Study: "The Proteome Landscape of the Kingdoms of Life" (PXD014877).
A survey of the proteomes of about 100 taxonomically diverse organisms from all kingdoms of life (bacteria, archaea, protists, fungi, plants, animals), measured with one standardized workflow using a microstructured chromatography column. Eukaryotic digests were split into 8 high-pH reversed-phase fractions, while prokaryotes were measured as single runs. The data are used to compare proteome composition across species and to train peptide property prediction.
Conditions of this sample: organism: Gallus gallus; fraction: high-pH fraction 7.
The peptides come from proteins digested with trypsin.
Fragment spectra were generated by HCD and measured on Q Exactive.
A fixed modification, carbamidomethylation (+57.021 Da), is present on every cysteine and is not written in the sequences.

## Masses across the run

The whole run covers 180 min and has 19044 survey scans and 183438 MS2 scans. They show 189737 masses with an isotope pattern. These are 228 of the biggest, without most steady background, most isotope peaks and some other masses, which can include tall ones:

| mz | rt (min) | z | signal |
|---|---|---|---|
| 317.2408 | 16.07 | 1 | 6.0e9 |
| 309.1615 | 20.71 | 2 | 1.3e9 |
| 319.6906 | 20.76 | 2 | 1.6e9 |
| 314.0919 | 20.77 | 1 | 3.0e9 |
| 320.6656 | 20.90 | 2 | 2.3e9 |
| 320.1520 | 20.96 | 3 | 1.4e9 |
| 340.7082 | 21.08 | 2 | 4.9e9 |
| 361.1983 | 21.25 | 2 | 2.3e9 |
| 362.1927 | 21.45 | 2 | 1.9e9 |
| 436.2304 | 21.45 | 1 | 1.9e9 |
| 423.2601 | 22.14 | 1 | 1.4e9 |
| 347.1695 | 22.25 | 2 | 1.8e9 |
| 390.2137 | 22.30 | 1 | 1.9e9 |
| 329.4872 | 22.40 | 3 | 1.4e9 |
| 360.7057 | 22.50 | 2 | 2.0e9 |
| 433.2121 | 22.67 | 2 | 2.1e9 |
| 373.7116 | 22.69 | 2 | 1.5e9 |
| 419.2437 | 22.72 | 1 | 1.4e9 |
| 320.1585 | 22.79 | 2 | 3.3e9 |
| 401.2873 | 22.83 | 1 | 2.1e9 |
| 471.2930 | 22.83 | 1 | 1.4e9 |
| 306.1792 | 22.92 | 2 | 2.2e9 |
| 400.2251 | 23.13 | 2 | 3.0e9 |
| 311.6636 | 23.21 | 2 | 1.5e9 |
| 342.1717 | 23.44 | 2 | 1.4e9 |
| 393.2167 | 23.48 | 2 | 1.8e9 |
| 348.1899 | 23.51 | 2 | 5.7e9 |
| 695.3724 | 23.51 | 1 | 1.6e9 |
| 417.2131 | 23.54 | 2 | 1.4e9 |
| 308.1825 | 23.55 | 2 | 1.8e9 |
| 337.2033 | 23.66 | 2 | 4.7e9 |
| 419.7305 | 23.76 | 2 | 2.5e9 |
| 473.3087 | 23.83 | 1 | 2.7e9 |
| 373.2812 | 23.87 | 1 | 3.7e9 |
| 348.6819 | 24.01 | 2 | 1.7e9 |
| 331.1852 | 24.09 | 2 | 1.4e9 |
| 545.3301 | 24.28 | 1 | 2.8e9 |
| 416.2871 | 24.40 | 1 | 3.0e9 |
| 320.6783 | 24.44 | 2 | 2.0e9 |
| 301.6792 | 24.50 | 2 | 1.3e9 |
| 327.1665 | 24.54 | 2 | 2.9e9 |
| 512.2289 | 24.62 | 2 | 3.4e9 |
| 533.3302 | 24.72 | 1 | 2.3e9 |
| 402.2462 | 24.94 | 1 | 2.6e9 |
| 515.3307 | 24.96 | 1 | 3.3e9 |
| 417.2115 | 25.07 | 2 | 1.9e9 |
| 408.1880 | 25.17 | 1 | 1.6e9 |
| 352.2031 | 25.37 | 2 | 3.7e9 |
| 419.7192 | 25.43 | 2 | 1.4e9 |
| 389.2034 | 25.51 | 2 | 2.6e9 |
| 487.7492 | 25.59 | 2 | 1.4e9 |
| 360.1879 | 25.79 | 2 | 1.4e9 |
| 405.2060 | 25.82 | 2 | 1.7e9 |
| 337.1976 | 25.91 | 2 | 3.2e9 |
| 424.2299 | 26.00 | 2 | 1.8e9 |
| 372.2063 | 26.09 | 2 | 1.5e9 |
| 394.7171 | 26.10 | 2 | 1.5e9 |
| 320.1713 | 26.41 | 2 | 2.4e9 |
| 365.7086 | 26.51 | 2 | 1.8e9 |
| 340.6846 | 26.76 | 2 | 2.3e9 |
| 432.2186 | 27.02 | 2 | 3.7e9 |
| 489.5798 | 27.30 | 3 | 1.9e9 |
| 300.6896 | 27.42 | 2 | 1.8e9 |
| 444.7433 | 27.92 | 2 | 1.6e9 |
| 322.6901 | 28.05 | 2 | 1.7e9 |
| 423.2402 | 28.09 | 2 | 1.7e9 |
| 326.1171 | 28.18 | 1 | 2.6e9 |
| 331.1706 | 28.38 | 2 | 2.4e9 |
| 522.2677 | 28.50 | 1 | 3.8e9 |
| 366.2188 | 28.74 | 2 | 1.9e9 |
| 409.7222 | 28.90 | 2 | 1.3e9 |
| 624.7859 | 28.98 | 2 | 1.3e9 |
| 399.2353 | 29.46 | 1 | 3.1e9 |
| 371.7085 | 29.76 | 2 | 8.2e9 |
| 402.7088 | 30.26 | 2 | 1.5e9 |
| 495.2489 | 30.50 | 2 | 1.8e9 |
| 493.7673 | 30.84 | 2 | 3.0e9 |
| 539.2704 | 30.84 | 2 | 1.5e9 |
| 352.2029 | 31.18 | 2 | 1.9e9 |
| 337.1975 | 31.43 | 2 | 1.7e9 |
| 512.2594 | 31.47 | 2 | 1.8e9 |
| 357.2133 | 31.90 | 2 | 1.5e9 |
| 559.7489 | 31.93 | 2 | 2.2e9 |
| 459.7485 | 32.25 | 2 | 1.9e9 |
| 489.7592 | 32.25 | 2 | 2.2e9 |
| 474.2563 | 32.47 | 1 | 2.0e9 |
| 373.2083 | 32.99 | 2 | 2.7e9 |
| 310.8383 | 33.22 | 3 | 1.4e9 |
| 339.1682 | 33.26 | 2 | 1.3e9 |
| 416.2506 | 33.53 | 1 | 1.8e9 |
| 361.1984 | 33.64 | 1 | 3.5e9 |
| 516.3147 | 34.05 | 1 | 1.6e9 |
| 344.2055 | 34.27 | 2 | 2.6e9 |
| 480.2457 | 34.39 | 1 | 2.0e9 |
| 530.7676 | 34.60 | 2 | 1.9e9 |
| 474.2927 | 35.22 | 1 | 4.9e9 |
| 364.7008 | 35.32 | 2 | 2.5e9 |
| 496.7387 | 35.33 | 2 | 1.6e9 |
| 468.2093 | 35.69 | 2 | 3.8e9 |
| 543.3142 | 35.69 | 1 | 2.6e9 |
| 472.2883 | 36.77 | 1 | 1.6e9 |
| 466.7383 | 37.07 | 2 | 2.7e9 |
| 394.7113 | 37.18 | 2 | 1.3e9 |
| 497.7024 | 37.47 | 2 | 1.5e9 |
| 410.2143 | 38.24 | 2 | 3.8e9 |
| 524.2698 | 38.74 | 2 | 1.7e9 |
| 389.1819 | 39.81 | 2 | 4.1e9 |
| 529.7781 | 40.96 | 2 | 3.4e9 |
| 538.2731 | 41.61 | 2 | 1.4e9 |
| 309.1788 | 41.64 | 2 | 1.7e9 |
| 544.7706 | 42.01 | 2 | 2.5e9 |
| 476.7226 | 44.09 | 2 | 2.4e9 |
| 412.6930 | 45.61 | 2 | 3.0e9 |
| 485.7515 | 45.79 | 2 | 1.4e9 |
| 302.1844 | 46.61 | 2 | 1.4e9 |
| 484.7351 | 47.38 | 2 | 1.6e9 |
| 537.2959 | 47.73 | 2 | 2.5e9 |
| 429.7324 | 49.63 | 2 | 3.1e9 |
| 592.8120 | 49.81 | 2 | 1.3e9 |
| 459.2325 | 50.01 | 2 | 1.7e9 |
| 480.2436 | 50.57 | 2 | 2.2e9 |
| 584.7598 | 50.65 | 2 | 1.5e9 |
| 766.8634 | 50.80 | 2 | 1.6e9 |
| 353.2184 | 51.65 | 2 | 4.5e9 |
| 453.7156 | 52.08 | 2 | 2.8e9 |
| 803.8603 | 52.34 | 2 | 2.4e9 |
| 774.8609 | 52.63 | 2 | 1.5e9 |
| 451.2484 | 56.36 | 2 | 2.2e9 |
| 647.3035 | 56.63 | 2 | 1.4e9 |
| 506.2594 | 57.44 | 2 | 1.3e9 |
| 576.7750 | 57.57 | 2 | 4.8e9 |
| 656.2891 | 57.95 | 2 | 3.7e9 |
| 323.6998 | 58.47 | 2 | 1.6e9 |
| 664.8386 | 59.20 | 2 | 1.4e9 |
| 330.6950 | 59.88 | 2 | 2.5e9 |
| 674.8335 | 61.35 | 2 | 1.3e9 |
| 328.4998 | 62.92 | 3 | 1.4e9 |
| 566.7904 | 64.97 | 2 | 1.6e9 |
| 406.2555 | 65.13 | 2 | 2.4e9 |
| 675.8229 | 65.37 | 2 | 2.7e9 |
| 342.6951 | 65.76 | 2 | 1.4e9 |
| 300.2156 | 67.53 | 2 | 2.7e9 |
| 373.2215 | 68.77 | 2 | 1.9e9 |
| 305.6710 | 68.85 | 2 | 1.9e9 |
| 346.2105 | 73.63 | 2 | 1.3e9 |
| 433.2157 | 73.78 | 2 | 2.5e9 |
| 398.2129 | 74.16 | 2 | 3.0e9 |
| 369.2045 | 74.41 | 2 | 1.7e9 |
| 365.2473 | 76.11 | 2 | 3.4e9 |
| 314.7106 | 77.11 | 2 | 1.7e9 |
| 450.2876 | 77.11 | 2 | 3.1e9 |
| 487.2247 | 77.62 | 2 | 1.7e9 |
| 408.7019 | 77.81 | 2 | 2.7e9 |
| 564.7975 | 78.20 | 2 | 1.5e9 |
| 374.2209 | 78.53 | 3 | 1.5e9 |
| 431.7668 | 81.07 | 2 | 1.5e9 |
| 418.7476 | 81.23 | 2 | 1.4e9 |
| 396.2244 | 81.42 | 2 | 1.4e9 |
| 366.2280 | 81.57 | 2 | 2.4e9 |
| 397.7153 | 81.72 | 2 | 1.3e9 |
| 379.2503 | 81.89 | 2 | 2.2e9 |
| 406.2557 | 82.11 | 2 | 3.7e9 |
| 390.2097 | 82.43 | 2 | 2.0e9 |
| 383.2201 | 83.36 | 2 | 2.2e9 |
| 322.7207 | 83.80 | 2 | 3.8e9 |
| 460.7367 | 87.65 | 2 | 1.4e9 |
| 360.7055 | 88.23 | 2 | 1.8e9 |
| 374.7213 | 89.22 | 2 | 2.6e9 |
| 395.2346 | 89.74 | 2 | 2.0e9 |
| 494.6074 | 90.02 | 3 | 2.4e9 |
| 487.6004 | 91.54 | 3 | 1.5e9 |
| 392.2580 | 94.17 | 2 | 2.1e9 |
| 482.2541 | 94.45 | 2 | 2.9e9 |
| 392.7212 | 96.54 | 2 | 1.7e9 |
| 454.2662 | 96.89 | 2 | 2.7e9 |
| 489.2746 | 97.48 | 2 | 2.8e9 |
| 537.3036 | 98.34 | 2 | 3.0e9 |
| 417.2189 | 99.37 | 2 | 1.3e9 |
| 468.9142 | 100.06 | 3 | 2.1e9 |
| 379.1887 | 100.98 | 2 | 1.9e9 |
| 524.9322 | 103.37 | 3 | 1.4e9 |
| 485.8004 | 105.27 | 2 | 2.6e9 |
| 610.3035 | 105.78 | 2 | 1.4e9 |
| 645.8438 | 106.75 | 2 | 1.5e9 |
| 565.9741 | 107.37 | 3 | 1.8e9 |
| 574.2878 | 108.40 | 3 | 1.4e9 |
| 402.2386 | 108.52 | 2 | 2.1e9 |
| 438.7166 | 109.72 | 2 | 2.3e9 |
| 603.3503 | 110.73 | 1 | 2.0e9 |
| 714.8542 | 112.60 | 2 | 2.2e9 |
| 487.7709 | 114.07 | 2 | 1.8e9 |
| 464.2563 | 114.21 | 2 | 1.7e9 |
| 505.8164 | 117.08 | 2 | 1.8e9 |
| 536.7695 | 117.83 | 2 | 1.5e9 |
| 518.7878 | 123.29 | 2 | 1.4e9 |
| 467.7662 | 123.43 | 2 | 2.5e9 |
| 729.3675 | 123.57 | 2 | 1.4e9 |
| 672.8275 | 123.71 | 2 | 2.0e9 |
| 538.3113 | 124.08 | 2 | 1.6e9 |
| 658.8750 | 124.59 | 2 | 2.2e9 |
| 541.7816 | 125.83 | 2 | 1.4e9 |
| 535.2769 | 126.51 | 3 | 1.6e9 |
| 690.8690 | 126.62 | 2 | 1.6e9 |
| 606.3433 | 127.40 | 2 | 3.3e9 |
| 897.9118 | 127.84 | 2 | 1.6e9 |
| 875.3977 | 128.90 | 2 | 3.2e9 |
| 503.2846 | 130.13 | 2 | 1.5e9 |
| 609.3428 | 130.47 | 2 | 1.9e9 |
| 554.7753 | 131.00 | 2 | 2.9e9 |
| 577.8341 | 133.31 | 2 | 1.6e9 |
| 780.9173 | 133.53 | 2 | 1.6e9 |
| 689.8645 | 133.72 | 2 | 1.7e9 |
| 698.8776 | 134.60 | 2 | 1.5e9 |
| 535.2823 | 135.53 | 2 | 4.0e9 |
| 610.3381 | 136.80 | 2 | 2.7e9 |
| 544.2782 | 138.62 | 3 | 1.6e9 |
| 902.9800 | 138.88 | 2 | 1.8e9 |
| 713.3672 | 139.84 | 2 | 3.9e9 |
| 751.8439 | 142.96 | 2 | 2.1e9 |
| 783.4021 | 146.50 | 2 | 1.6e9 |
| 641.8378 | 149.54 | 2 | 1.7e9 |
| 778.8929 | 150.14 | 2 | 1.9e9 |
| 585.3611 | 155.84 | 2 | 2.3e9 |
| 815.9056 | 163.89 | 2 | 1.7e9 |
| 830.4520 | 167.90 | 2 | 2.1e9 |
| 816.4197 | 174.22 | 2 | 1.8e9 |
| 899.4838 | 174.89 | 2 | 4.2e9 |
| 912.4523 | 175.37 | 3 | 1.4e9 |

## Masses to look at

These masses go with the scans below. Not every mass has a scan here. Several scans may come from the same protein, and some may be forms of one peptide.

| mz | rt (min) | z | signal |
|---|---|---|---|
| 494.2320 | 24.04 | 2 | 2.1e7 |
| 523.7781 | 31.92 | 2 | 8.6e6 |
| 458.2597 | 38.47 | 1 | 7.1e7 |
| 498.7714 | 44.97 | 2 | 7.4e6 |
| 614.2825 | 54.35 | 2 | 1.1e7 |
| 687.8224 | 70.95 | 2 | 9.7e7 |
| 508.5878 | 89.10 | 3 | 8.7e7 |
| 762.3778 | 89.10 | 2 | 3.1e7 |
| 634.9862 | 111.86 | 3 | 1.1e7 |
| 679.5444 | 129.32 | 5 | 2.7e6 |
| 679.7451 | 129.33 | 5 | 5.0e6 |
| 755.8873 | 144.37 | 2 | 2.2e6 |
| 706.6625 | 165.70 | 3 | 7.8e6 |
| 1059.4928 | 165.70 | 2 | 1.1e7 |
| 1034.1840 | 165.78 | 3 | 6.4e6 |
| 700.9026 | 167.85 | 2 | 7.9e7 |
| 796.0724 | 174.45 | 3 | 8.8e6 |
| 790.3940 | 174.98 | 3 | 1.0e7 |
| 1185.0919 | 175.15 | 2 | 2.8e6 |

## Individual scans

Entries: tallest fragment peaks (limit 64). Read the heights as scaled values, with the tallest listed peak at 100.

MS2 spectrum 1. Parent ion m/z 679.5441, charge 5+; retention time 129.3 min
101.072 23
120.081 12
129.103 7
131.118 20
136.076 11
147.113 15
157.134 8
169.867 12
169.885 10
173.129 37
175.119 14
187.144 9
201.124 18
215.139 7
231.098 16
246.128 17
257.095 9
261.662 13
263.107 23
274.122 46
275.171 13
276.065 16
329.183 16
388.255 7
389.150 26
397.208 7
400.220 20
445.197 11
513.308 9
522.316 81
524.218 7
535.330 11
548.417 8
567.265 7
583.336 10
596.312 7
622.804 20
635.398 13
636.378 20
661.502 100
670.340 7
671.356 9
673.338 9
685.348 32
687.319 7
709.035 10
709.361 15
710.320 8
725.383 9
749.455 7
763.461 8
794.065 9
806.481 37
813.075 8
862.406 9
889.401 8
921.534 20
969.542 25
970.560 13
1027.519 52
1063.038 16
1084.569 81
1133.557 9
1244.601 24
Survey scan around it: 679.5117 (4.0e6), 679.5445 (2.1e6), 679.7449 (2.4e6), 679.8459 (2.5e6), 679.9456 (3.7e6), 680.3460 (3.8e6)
Peptide: SLQALTEVDGPSAAPSQTHHSNPFGTQIPLHR
Chance of being right: 0.90
From: CCR4-NOT transcription complex subunit 4 (CNOT4, A0A8V0YCM1)
Peaks accounted for:
101.072  imm(Q)
120.081  imm(F)
173.129  a2
175.119  y1
201.124  b2
261.662  y4++
329.183  b3
400.220  b4
445.197  internal TEVD
513.308  b5
522.316  y4
583.336  y10++
635.398  y5
685.348  y18+++
709.035  y19+++
725.383  b7-H2O
763.461  y6
794.065  y22+++
813.075  y23+++
921.534  y8
1027.519  y18++
1063.038  y19++
1133.557  y21-NH3++

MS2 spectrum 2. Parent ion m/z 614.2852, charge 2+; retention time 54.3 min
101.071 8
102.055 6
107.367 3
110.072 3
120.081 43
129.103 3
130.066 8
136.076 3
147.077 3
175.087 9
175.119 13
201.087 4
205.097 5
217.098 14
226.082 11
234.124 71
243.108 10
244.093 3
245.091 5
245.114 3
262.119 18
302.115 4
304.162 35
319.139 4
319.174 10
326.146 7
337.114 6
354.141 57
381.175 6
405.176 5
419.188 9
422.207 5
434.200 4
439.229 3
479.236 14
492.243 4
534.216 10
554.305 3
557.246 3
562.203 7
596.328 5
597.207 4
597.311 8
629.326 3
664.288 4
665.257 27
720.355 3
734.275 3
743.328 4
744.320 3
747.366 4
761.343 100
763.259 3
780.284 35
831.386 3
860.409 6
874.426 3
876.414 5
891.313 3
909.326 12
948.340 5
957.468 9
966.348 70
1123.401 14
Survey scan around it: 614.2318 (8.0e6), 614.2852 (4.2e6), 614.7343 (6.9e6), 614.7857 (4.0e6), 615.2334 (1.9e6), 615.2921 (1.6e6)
Peptide: (pyro)-QNQIPTEDGSR
Chance of being right: 0.99
From: Actin-histidine N-methyltransferase (SETD3, Q5ZML9)
Peaks accounted for:
101.071  imm(Q)
102.055  imm(E)
175.119  y1
226.082  b2
319.174  y3
326.146  a3
337.114  b3-NH3
354.141  b3
381.175  y7++
434.200  y4
664.288  y6
743.328  y7-H2O
744.320  y7-NH3
761.343  y7
874.426  y8

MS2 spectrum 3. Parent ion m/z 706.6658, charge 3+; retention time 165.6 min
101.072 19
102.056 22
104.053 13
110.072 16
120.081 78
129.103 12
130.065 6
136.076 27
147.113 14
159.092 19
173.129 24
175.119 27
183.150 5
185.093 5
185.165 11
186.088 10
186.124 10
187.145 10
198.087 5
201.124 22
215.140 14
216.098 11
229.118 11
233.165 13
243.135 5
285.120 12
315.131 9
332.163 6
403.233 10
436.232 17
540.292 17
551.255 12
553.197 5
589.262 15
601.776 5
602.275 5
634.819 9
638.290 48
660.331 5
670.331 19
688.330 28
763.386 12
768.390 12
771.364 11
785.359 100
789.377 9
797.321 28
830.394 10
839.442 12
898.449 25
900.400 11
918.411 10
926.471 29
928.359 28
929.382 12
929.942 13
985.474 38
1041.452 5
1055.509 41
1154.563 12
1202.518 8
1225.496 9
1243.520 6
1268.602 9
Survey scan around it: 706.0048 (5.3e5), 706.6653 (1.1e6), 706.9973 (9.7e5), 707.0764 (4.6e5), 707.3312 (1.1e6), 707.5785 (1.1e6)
Peptide: SPFEGAVTESQSLFSDNFR
Chance of being right: 0.99
From: CCR4-NOT transcription complex subunit 4 (CNOT4, A0A8V0YCM1)
Peaks accounted for:
101.072  imm(Q)
102.056  imm(E)
120.081  imm(F)
173.129  internal VT-CO
175.119  y1
185.093  b2
198.087  internal SQ-H2O
201.124  internal VT
216.098  internal SQ
332.163  b3
436.232  y3
551.255  y4
589.262  b6
638.290  y5
688.330  b7
771.364  b8-H2O
785.359  y6
789.377  b8
898.449  y7
900.400  b9-H2O
918.411  b9
985.474  y8
1202.518  b12-H2O

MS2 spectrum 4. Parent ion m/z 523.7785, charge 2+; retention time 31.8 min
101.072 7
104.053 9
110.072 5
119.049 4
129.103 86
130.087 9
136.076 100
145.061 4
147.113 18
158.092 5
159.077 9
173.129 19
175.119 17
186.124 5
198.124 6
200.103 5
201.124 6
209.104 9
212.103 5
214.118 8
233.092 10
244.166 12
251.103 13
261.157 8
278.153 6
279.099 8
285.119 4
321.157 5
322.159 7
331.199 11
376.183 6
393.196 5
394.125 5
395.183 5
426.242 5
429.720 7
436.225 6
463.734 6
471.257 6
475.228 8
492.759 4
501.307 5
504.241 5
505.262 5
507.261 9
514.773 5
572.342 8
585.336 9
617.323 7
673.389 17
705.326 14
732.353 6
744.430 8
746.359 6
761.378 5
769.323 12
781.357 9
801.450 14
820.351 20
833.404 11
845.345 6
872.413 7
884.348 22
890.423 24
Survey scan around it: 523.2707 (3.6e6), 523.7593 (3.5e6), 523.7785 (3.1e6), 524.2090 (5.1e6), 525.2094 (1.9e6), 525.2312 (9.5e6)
Peptide: SGTGATAAVSPK
Chance of being right: 0.99
From: Actin-histidine N-methyltransferase (SETD3, Q5ZML9)
Peaks accounted for:
129.103  y1-H2O
130.087  y1-NH3
145.061  b2
147.113  y1
244.166  y2
285.119  b4-H2O
331.199  y3
471.257  y11-H2O++
501.307  y5
514.773  precursor-H2O++
572.342  y6
673.389  y7
744.430  y8
801.450  y9

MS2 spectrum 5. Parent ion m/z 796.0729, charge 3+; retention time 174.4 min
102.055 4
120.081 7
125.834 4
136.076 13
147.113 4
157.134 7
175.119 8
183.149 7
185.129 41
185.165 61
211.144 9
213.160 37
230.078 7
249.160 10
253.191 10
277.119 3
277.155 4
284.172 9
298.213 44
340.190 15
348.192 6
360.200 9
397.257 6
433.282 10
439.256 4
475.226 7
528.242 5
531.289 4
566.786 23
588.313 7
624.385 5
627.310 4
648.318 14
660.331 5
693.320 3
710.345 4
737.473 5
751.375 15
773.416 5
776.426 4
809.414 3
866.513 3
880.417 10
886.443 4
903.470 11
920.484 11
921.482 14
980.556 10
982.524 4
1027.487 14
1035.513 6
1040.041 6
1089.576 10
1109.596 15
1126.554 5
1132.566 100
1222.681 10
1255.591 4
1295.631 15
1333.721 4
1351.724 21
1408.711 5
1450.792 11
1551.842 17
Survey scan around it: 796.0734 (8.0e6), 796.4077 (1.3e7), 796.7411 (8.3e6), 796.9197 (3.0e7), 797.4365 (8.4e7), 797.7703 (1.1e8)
Peptide: QQLHDISVPLEVFEYIDQGR
Chance of being right: 0.99
From: Mediator of RNA polymerase II transcription subunit 10 (MED10, A0A8V0X3A7)
Peaks accounted for:
102.055  imm(E)
120.081  imm(F)
136.076  imm(Y)
175.119  y1
360.200  y3
475.226  y4
588.313  y5
751.375  y6
809.414  b14-H2O++
880.417  y7
903.470  b8-H2O
921.482  b8
1027.487  y8
1126.554  y9
1255.591  y10

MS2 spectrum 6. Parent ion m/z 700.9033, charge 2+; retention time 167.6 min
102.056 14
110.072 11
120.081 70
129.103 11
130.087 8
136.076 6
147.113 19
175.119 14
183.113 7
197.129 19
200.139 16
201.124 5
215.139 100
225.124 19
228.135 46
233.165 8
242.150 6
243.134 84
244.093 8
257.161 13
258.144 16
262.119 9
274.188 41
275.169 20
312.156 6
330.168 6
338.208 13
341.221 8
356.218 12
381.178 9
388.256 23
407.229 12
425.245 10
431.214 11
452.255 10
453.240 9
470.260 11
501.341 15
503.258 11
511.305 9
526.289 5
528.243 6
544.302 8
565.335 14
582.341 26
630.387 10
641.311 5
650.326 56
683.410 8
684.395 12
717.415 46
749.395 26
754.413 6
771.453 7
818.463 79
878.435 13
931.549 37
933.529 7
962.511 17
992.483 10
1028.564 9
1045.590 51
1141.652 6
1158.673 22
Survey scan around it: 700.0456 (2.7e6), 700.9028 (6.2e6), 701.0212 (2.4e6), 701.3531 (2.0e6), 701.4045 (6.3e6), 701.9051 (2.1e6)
Peptide: ELLNLTSELLQK
Chance of being right: 0.50
Other contenders: EILNLTSELLQK (0.50)
From: Actin-histidine N-methyltransferase (SETD3, Q5ZML9)
Fragments explained for the leading candidate:
102.056  a1
129.103  y1-H2O
130.087  y1-NH3
147.113  y1
200.139  internal LN-CO
215.139  a2
225.124  b2-H2O
228.135  internal LN
242.150  internal LQ
243.134  b2
257.161  y2-H2O
258.144  y2-NH3
275.169  y2
312.156  internal SEL-H2O
330.168  internal SEL
338.208  b3-H2O
341.221  internal LLN
356.218  b3
388.256  y3
431.214  internal LTSE
452.255  b4-H2O
453.240  b4-NH3
470.260  b4
501.341  y4
565.335  b5-H2O
630.387  y5
684.395  b6
717.415  y6
818.463  y7
931.549  y8
1028.564  y9-NH3
1045.590  y9
1141.652  y10-NH3
1158.673  y10

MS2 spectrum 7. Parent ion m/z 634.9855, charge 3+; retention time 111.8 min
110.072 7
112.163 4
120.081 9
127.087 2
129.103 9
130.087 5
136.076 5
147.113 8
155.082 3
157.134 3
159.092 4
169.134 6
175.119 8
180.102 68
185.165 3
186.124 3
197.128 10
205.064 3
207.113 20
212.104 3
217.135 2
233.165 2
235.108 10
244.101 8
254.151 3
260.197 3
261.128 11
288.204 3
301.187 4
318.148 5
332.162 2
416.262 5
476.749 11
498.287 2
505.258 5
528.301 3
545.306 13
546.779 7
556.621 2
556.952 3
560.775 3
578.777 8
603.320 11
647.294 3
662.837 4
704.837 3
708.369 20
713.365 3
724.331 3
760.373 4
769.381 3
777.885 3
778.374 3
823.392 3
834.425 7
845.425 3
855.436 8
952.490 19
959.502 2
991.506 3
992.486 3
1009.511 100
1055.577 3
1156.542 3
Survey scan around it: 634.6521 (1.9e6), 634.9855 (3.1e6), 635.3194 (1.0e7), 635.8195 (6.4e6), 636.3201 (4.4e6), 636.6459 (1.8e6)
Peptide: SFLETHDLTSHATMAIK selected as M+1
Chance of being right: 0.90
From: Actin-histidine N-methyltransferase (SETD3, Q5ZML9)
Peaks accounted for:
110.072  imm(H)
120.081  imm(F)
129.103  y1-H2O
130.087  y1-NH3
147.113  y1
207.113  a2
235.108  b2
260.197  y2
545.306  y5-H2O
556.621  y15+++
556.952  y15+++ isotope
662.837  y12++
713.365  y13++
769.381  y14-NH3++
777.885  y14++
834.425  y15++
959.502  y9

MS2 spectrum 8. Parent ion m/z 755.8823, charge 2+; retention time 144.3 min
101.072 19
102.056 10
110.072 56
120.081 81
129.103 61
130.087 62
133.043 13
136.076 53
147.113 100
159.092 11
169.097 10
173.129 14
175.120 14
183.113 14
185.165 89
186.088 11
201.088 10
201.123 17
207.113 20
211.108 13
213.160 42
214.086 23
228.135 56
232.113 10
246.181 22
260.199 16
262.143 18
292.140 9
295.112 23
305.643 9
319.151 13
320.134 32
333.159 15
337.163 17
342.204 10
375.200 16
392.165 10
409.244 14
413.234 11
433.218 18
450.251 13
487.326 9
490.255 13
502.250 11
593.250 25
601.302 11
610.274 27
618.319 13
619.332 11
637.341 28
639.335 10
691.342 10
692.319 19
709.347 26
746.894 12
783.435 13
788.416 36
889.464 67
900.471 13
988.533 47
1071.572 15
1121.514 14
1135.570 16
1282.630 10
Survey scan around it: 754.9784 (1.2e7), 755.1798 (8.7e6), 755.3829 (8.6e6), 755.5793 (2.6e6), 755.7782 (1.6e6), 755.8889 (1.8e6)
Peptide: LNFM(ox)VTGLQDIDK selected as M+1
Chance of being right: 0.99
From: Mediator of RNA polymerase II transcription subunit 10 (MED10, A0A8V0X3A7)
Peaks accounted for:
101.072  imm(Q)
120.081  imm(F)
129.103  y1-H2O
130.087  y1-NH3
147.113  y1
211.108  b2-NH3
228.135  b2
262.143  y2
375.200  b3
490.255  y4
788.416  y7
889.464  y8
988.533  y9
1071.572  y10-CH4SO
1135.570  y10
1282.630  y11

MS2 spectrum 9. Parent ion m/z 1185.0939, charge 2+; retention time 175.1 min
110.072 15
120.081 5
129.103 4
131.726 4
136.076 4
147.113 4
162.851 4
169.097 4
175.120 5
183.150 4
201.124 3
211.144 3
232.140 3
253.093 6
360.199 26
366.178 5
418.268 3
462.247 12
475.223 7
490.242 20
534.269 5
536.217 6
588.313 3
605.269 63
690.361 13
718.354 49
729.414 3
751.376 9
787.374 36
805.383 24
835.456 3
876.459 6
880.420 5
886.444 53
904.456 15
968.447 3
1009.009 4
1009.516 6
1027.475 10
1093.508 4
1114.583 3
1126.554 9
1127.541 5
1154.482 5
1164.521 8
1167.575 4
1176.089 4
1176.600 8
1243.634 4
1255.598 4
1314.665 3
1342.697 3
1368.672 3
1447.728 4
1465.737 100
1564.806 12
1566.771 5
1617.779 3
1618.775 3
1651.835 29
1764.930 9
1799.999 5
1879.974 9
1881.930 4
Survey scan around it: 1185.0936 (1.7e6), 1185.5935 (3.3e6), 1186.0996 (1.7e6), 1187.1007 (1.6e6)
Against scan 5, this peptide measures about 17.02 Da lighter. Recurring here: that scan's y3, y4, y5, y6, y7, y8, y9 and y10. Moved by the same mass: that scan's b8 to 904.456.
Peptide: (pyro)-QQLHDISVPLEVFEYIDQGR
Chance of being right: 0.99
From: Mediator of RNA polymerase II transcription subunit 10 (MED10, A0A8V0X3A7)
Peaks accounted for:
110.072  imm(H)
120.081  imm(F)
136.076  imm(Y)
175.120  y1
183.150  internal PL-CO
201.124  internal IS
211.144  internal PL
232.140  y2
253.093  internal HD
360.199  y3
366.178  internal LHD
462.247  a4
475.223  y4
490.242  b4
588.313  y5
605.269  b5
690.361  a6
718.354  b6
751.376  y6
787.374  b7-H2O
805.383  b7
876.459  a8
880.420  y7
886.444  b8-H2O
904.456  b8
1009.009  y17++
1009.516  y17++ isotope
1027.475  y8
1114.583  b10
1126.554  y9
1176.089  precursor-H2O++
1176.600  precursor-H2O++ isotope
1243.634  b11
1255.598  y10
1342.697  b12
1368.672  y11
1447.728  y12-H2O
1465.737  y12
1564.806  y13
1651.835  y14
1764.930  y15

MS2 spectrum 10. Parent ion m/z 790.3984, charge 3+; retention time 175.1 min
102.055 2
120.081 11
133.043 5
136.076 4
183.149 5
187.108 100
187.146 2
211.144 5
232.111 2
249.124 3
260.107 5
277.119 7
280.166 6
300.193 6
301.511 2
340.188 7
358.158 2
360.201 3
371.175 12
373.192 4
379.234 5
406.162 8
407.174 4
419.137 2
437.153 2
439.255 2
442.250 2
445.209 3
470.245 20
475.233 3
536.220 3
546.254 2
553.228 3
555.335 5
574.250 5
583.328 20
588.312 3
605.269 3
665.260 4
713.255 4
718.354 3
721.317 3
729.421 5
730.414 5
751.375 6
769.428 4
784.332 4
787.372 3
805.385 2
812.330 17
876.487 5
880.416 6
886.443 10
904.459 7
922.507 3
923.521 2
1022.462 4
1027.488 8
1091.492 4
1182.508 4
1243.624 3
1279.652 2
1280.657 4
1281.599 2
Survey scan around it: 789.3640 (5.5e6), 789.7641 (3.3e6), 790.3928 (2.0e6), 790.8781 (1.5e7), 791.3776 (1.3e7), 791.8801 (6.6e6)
The same neutral mass as scan 9, at another charge and at about the same time. The peaks in common include scan 9's b8, b11, y3, y4, y5, y6, y7 and y8.
Peptide: (pyro)-QQLHDISVPLEVFEYIDQGR
Chance of being right: 0.99
From: Mediator of RNA polymerase II transcription subunit 10 (MED10, A0A8V0X3A7)
Peaks accounted for:
102.055  imm(E)
120.081  imm(F)
136.076  imm(Y)
360.201  y3
475.233  y4
588.312  y5
605.269  b5
718.354  b6
751.375  y6
787.372  b7-H2O
805.385  b7
880.416  y7
886.443  b8-H2O
904.459  b8
1027.488  y8
1243.624  b11

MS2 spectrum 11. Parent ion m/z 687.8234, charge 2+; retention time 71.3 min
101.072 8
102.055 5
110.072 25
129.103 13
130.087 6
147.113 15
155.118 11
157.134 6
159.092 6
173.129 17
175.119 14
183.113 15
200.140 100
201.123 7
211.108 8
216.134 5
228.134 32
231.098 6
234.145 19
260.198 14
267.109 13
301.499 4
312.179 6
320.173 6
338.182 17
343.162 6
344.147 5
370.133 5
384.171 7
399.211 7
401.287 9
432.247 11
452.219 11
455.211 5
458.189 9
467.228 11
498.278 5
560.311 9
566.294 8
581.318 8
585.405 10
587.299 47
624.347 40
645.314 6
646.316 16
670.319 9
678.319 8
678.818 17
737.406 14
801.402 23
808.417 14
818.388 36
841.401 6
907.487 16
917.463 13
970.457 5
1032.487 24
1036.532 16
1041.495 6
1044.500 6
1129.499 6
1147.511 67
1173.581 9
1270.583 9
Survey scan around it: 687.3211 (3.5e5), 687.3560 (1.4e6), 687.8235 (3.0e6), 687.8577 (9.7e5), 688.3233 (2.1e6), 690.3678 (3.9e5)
Peptide: NLDDVEEQGDLK
Chance of being right: 0.99
From: Actin-histidine N-methyltransferase (SETD3, Q5ZML9)
Peaks accounted for:
101.072  imm(Q)
102.055  imm(E)
129.103  y1-H2O
130.087  y1-NH3
147.113  y1
200.140  a2
211.108  b2-NH3
228.134  b2
260.198  y2
343.162  b3
344.147  internal LDD
432.247  y4
458.189  b4
560.311  y5
678.818  precursor-H2O++
818.388  y7
917.463  y8
1032.487  y9
1129.499  y10-H2O
1147.511  y10
Another precursor seems to contribute: TVHEVFQEAVSK (2+), giving b2 201.123, y2 234.145, b3 338.182, b4 467.228, b5 566.294, y7 808.417, y8 907.487, y9 1036.532

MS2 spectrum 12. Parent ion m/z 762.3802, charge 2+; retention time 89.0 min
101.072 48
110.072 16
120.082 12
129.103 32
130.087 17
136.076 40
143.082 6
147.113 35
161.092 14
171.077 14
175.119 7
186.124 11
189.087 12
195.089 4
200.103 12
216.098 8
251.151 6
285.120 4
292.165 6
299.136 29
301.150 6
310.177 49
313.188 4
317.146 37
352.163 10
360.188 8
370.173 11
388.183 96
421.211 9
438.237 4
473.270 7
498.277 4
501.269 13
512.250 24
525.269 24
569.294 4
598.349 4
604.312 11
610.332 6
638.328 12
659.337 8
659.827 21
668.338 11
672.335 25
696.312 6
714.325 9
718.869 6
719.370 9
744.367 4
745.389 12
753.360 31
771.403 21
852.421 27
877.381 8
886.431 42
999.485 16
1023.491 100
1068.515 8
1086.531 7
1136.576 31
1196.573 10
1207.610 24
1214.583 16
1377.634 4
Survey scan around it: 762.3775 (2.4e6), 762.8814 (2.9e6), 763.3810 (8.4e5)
Peptide: STQAIHDVFSQYK
Chance of being right: 0.99
From: Actin-histidine N-methyltransferase (SETD3, Q5ZML9)
Peaks accounted for:
101.072  imm(Q)
110.072  imm(H)
120.082  imm(F)
129.103  y1-H2O
130.087  y1-NH3
136.076  imm(Y)
147.113  y1
161.092  a2
171.077  b2-H2O
189.087  b2
200.103  internal QA
216.098  internal SQ
251.151  internal IH
292.165  y2-H2O
299.136  b3-H2O
301.150  internal TQA
310.177  y2
313.188  internal QAI
317.146  b3
352.163  internal HDV
360.188  a4
370.173  b4-H2O
388.183  b4
421.211  y3-NH3
438.237  y3
473.270  a5
501.269  b5
512.250  y8++
525.269  y4
604.312  y10++
610.332  a6
638.328  b6
659.337  y11-H2O++
659.827  y11-NH3++
668.338  y11++
672.335  y5
718.869  y12++
719.370  y12++ isotope
753.360  b7
771.403  y6
852.421  b8
886.431  y7
999.485  b9
1023.491  y8
1068.515  b10-H2O
1086.531  b10
1136.576  y9
1196.573  b11-H2O
1207.610  y10
1214.583  b11
1377.634  b12

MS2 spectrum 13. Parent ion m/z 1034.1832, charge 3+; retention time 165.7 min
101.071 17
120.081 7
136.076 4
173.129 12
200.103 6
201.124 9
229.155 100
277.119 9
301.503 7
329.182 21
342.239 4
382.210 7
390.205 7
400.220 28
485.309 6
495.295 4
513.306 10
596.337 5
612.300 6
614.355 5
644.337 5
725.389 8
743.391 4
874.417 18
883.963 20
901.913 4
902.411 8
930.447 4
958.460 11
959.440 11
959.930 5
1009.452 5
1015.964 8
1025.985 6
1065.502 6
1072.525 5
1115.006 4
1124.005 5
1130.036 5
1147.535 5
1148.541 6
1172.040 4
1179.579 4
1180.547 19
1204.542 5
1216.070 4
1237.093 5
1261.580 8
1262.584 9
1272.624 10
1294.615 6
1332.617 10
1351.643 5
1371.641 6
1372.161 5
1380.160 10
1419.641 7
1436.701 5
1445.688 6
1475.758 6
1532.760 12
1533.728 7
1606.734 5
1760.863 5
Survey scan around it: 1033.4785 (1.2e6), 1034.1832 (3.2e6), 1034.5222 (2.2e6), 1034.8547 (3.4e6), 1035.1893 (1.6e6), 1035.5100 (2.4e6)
Relative to scan 1, the neutral mass is about 293.16 Da lighter. The peaks in common include scan 1's b2, b3, b4 and b5. Shifted by that mass: that scan's y4 to 229.155 (y2 here), y5 to 342.239 (y3 here).
Peptide: SLQALTEVDGPSAAPSQTHHSNPFGTQIPL
Chance of being right: 0.90
From: CCR4-NOT transcription complex subunit 4 (CNOT4, A0A8V0YCM1)
Peaks accounted for:
101.071  imm(Q)
120.081  imm(F)
173.129  a2
200.103  internal QA
201.124  b2
229.155  y2
329.182  b3
342.239  y3
382.210  b4-H2O
400.220  b4
485.309  a5
495.295  b5-H2O
513.306  b5
596.337  b6-H2O
614.355  b6
644.337  internal PFGTQI
725.389  b7-H2O
743.391  b7
1072.525  y21++
1130.036  y22++
1179.579  y23++
1237.093  b24++
1294.615  y25++
1371.641  b27-NH3++
1380.160  b27++
1436.701  b28++
1760.863  y16

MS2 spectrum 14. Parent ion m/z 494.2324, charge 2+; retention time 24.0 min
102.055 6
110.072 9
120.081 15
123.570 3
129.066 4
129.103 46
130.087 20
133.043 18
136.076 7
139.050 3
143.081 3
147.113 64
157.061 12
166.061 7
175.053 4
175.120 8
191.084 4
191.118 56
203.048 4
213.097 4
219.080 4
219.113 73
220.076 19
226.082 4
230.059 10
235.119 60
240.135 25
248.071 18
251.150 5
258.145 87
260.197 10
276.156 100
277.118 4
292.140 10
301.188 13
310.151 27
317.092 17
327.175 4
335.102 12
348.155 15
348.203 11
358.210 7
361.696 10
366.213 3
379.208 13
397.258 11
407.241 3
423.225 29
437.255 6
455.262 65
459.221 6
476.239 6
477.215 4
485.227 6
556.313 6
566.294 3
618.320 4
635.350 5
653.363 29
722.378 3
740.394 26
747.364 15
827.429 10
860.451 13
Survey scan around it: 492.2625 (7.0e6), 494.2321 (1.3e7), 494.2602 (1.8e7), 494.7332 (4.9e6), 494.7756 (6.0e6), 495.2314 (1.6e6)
Peptide: CSSPTPGPGK
Chance of being right: 0.99
From: Actin-histidine N-methyltransferase (SETD3, Q5ZML9)
Peaks accounted for:
129.103  y1-H2O
130.087  y1-NH3
133.043  a1
147.113  y1
220.076  a2
230.059  b2-H2O
248.071  b2
301.188  y3
317.092  b3-H2O
335.102  b3
358.210  y4
361.696  y8-H2O++
455.262  y5
485.227  precursor-H2O++
556.313  y6
635.350  y7-H2O
653.363  y7
722.378  y8-H2O
740.394  y8
827.429  y9

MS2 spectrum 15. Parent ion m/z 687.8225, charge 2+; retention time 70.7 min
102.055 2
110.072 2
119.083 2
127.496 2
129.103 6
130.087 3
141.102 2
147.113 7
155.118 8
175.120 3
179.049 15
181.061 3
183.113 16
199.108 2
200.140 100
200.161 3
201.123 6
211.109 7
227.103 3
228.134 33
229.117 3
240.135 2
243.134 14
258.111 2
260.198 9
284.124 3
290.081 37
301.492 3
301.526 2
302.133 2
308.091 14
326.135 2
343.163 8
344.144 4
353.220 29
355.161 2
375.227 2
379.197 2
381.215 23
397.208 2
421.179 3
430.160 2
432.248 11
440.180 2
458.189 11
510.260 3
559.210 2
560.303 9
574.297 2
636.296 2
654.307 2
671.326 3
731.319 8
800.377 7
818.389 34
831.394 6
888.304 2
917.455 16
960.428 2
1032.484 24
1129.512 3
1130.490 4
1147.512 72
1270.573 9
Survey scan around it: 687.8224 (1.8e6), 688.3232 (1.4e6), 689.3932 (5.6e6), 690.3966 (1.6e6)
The same precursor as scan 11. Shared peaks include that scan's y1, y2, y4, y5, y7, y8, y9 and y10.
Peptide: NLDDVEEQGDLK
Chance of being right: 0.99
From: Actin-histidine N-methyltransferase (SETD3, Q5ZML9)
Peaks accounted for:
102.055  imm(E)
129.103  y1-H2O
130.087  y1-NH3
147.113  y1
200.140  a2
201.123  internal LD-CO
211.109  b2-NH3
228.134  b2
229.117  internal LD
258.111  internal EQ
260.198  y2
326.135  b3-NH3
343.163  b3
344.144  internal LDD
375.227  y3
430.160  internal EQGD
432.248  y4
440.180  b4-H2O
458.189  b4
560.303  y5
800.377  y7-H2O
818.389  y7
917.455  y8
1032.484  y9
1129.512  y10-H2O
1130.490  y10-NH3
1147.512  y10

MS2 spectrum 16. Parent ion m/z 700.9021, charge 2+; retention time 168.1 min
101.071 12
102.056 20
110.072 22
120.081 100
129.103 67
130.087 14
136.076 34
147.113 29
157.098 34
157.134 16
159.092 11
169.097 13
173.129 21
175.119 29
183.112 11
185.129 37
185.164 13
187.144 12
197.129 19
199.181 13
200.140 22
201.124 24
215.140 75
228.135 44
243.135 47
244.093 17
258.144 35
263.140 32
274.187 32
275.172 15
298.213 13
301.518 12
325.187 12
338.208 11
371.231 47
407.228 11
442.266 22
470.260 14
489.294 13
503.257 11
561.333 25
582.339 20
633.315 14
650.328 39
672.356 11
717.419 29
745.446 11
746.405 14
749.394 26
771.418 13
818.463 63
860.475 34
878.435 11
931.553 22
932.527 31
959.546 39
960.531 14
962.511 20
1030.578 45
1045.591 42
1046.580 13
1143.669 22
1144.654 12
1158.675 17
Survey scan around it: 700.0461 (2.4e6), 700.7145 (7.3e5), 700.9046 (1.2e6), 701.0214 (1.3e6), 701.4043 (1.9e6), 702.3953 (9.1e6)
Peptide: ELLNLTSELLQK
Chance of being right: 0.50
Other contenders: EILNLTSELLQK (0.50)
From: Actin-histidine N-methyltransferase (SETD3, Q5ZML9)
Fragments explained for the leading candidate:
101.071  imm(Q)
102.056  a1
129.103  y1-H2O
130.087  y1-NH3
147.113  y1
215.140  a2
243.135  b2
258.144  y2-NH3
275.172  y2
338.208  b3-H2O
371.231  y3-NH3
442.266  a4
470.260  b4
717.419  y6
818.463  y7
931.553  y8
1045.591  y9
1158.675  y10

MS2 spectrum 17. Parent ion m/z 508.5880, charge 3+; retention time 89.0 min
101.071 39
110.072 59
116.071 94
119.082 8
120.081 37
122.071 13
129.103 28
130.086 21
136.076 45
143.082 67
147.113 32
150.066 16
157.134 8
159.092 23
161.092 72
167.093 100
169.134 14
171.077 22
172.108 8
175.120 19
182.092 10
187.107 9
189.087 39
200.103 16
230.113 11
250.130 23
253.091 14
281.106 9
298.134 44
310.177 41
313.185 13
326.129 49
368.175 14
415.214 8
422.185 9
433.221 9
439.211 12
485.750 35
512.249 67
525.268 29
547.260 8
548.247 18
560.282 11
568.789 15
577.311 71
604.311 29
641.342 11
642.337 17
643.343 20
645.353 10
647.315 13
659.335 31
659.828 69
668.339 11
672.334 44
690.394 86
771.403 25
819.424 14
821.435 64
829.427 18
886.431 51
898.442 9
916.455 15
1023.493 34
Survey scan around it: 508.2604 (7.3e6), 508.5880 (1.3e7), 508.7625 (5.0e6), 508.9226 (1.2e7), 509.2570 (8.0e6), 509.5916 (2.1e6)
The same neutral mass as scan 12, in a different charge state and at about the same time. Shared peaks include scan 12's y4, y5, y6, y7, y8, y8++, y10++ and y11++.
Peptide: STQAIHDVFSQYK
Chance of being right: 0.99
From: Actin-histidine N-methyltransferase (SETD3, Q5ZML9)
Peaks accounted for:
101.071  imm(Q)
110.072  imm(H)
120.081  imm(F)
129.103  y1-H2O
130.086  y1-NH3
136.076  imm(Y)
147.113  y1
161.092  a2
171.077  b2-H2O
172.108  internal QA-CO
189.087  b2
200.103  internal QA
230.113  internal TQ
310.177  y2
313.185  internal QAI
368.175  b7-H2O++
512.249  y8++
525.268  y4
560.282  y9-NH3++
568.789  y9++
604.311  y10++
659.335  y11-H2O++
659.828  y11-NH3++
668.339  y11++
672.334  y5
771.403  y6
886.431  y7
1023.493  y8

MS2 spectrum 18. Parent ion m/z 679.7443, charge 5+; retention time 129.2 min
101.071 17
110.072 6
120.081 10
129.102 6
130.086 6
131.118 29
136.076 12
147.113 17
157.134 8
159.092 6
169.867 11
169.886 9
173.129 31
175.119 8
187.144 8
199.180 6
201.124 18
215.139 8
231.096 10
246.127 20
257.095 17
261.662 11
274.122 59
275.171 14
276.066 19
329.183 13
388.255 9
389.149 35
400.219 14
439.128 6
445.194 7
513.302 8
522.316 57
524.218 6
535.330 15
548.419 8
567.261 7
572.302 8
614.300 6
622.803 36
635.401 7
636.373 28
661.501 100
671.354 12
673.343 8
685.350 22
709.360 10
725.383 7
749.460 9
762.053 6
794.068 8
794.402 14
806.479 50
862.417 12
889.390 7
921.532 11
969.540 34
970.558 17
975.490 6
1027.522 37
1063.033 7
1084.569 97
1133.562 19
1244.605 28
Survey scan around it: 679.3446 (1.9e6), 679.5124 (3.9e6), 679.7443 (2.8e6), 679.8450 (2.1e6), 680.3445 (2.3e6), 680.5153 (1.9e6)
Peptide: SLQALTEVDGPSAAPSQTHHSNPFGTQIPLHR selected as M+1
Chance of being right: 0.90
From: CCR4-NOT transcription complex subunit 4 (CNOT4, A0A8V0YCM1)
Peaks accounted for:
101.071  imm(Q)
110.072  imm(H)
120.081  imm(F)
173.129  a2
175.119  y1
201.124  b2
261.662  y4++
329.183  b3
400.219  b4
445.194  internal TEVD
513.302  b5
522.316  y4
635.401  y5
685.350  y18+++
725.383  b7-H2O
794.068  y22+++
794.402  y22+++ isotope
921.532  y8
1027.522  y18++
1063.033  y19++
1133.562  y21-NH3++

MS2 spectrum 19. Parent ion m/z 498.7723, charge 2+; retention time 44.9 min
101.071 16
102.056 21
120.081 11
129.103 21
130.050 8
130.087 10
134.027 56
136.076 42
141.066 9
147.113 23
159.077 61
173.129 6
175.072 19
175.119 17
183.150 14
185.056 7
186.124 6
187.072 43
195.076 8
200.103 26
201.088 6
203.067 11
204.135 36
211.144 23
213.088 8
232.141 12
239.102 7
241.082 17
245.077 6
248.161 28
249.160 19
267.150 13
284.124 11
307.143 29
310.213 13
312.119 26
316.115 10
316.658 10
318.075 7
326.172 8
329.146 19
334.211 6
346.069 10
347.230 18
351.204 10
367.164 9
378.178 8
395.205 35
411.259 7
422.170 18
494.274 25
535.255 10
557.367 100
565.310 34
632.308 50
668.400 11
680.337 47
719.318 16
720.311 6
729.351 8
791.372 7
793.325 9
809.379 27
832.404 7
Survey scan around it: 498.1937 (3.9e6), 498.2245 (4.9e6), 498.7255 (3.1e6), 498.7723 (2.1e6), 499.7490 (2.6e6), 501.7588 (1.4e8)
Peptide: EE(-h2o)AQPIVTK
Chance of being right: 0.50
Other contenders: E(-h2o)EAQPIVTK (0.35)
From: Heterogeneous nuclear ribonucleoprotein U-like protein 2 (HNRNPUL2, Q1KMD3, Homo sapiens)
Fragments explained for the leading candidate:
101.071  imm(Q)
102.056  a1
129.103  y1-H2O
130.087  y1-NH3
147.113  y1
213.088  a2
241.082  b2
248.161  y2
284.124  a3
310.213  internal PIV
312.119  b3
334.211  y6-H2O++
347.230  y3
411.259  internal PIVT
422.170  b4-H2O
557.367  y5
632.308  b6-H2O
668.400  y6-NH3

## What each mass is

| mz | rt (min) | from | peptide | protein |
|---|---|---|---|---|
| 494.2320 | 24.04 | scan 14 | CSSPTPGPGK | SETD3 |
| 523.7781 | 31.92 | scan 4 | SGTGATAAVSPK | SETD3 |
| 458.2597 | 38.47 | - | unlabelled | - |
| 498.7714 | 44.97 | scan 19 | EE(-h2o)AQPIVTK (site uncertain) | HNRNPUL2 |
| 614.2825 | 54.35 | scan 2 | (pyro)-QNQIPTEDGSR | SETD3 |
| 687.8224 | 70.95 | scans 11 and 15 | NLDDVEEQGDLK | SETD3 |
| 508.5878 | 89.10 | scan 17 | STQAIHDVFSQYK | SETD3 |
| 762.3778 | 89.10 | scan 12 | STQAIHDVFSQYK | SETD3 |
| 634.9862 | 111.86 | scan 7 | SFLETHDLTSHATMAIK selected as M+1 | SETD3 |
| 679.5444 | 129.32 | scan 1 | SLQALTEVDGPSAAPSQTHHSNPFGTQIPLHR | CNOT4 |
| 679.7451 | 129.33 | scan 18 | SLQALTEVDGPSAAPSQTHHSNPFGTQIPLHR selected as M+1 | CNOT4 |
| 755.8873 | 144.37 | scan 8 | LNFM(ox)VTGLQDIDK selected as M+1 | MED10 |
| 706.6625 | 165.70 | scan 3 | SPFEGAVTESQSLFSDNFR | CNOT4 |
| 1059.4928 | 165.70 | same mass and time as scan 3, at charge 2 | SPFEGAVTESQSLFSDNFR | CNOT4 |
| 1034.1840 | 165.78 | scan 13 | SLQALTEVDGPSAAPSQTHHSNPFGTQIPL | CNOT4 |
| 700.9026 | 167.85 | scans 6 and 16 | ELLNLTSELLQK (I or L uncertain) | SETD3 |
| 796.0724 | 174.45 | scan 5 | QQLHDISVPLEVFEYIDQGR | MED10 |
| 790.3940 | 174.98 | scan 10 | (pyro)-QQLHDISVPLEVFEYIDQGR | MED10 |
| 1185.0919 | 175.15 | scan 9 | (pyro)-QQLHDISVPLEVFEYIDQGR | MED10 |

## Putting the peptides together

- Scans 1, 3, 13 and 18: 3 peptides of CCR4-NOT transcription complex subunit 4 (CNOT4, A0A8V0YCM1). These scans cover residues 376-394 and 689-720 of its 765 residues.
- Scans 2, 4, 6, 7, 11, 12, 14, 15, 16 and 17: 7 peptides of Actin-histidine N-methyltransferase (SETD3, Q5ZML9). These scans cover residues 12-45, 199-211, 255-265, 450-466 and 525-536 of its 593 residues.
- Scans 5, 8, 9 and 10: 2 peptides of Mediator of RNA polymerase II transcription subunit 10 (MED10, A0A8V0X3A7). These scans cover residues 114-126 and 129-148 of its 214 residues.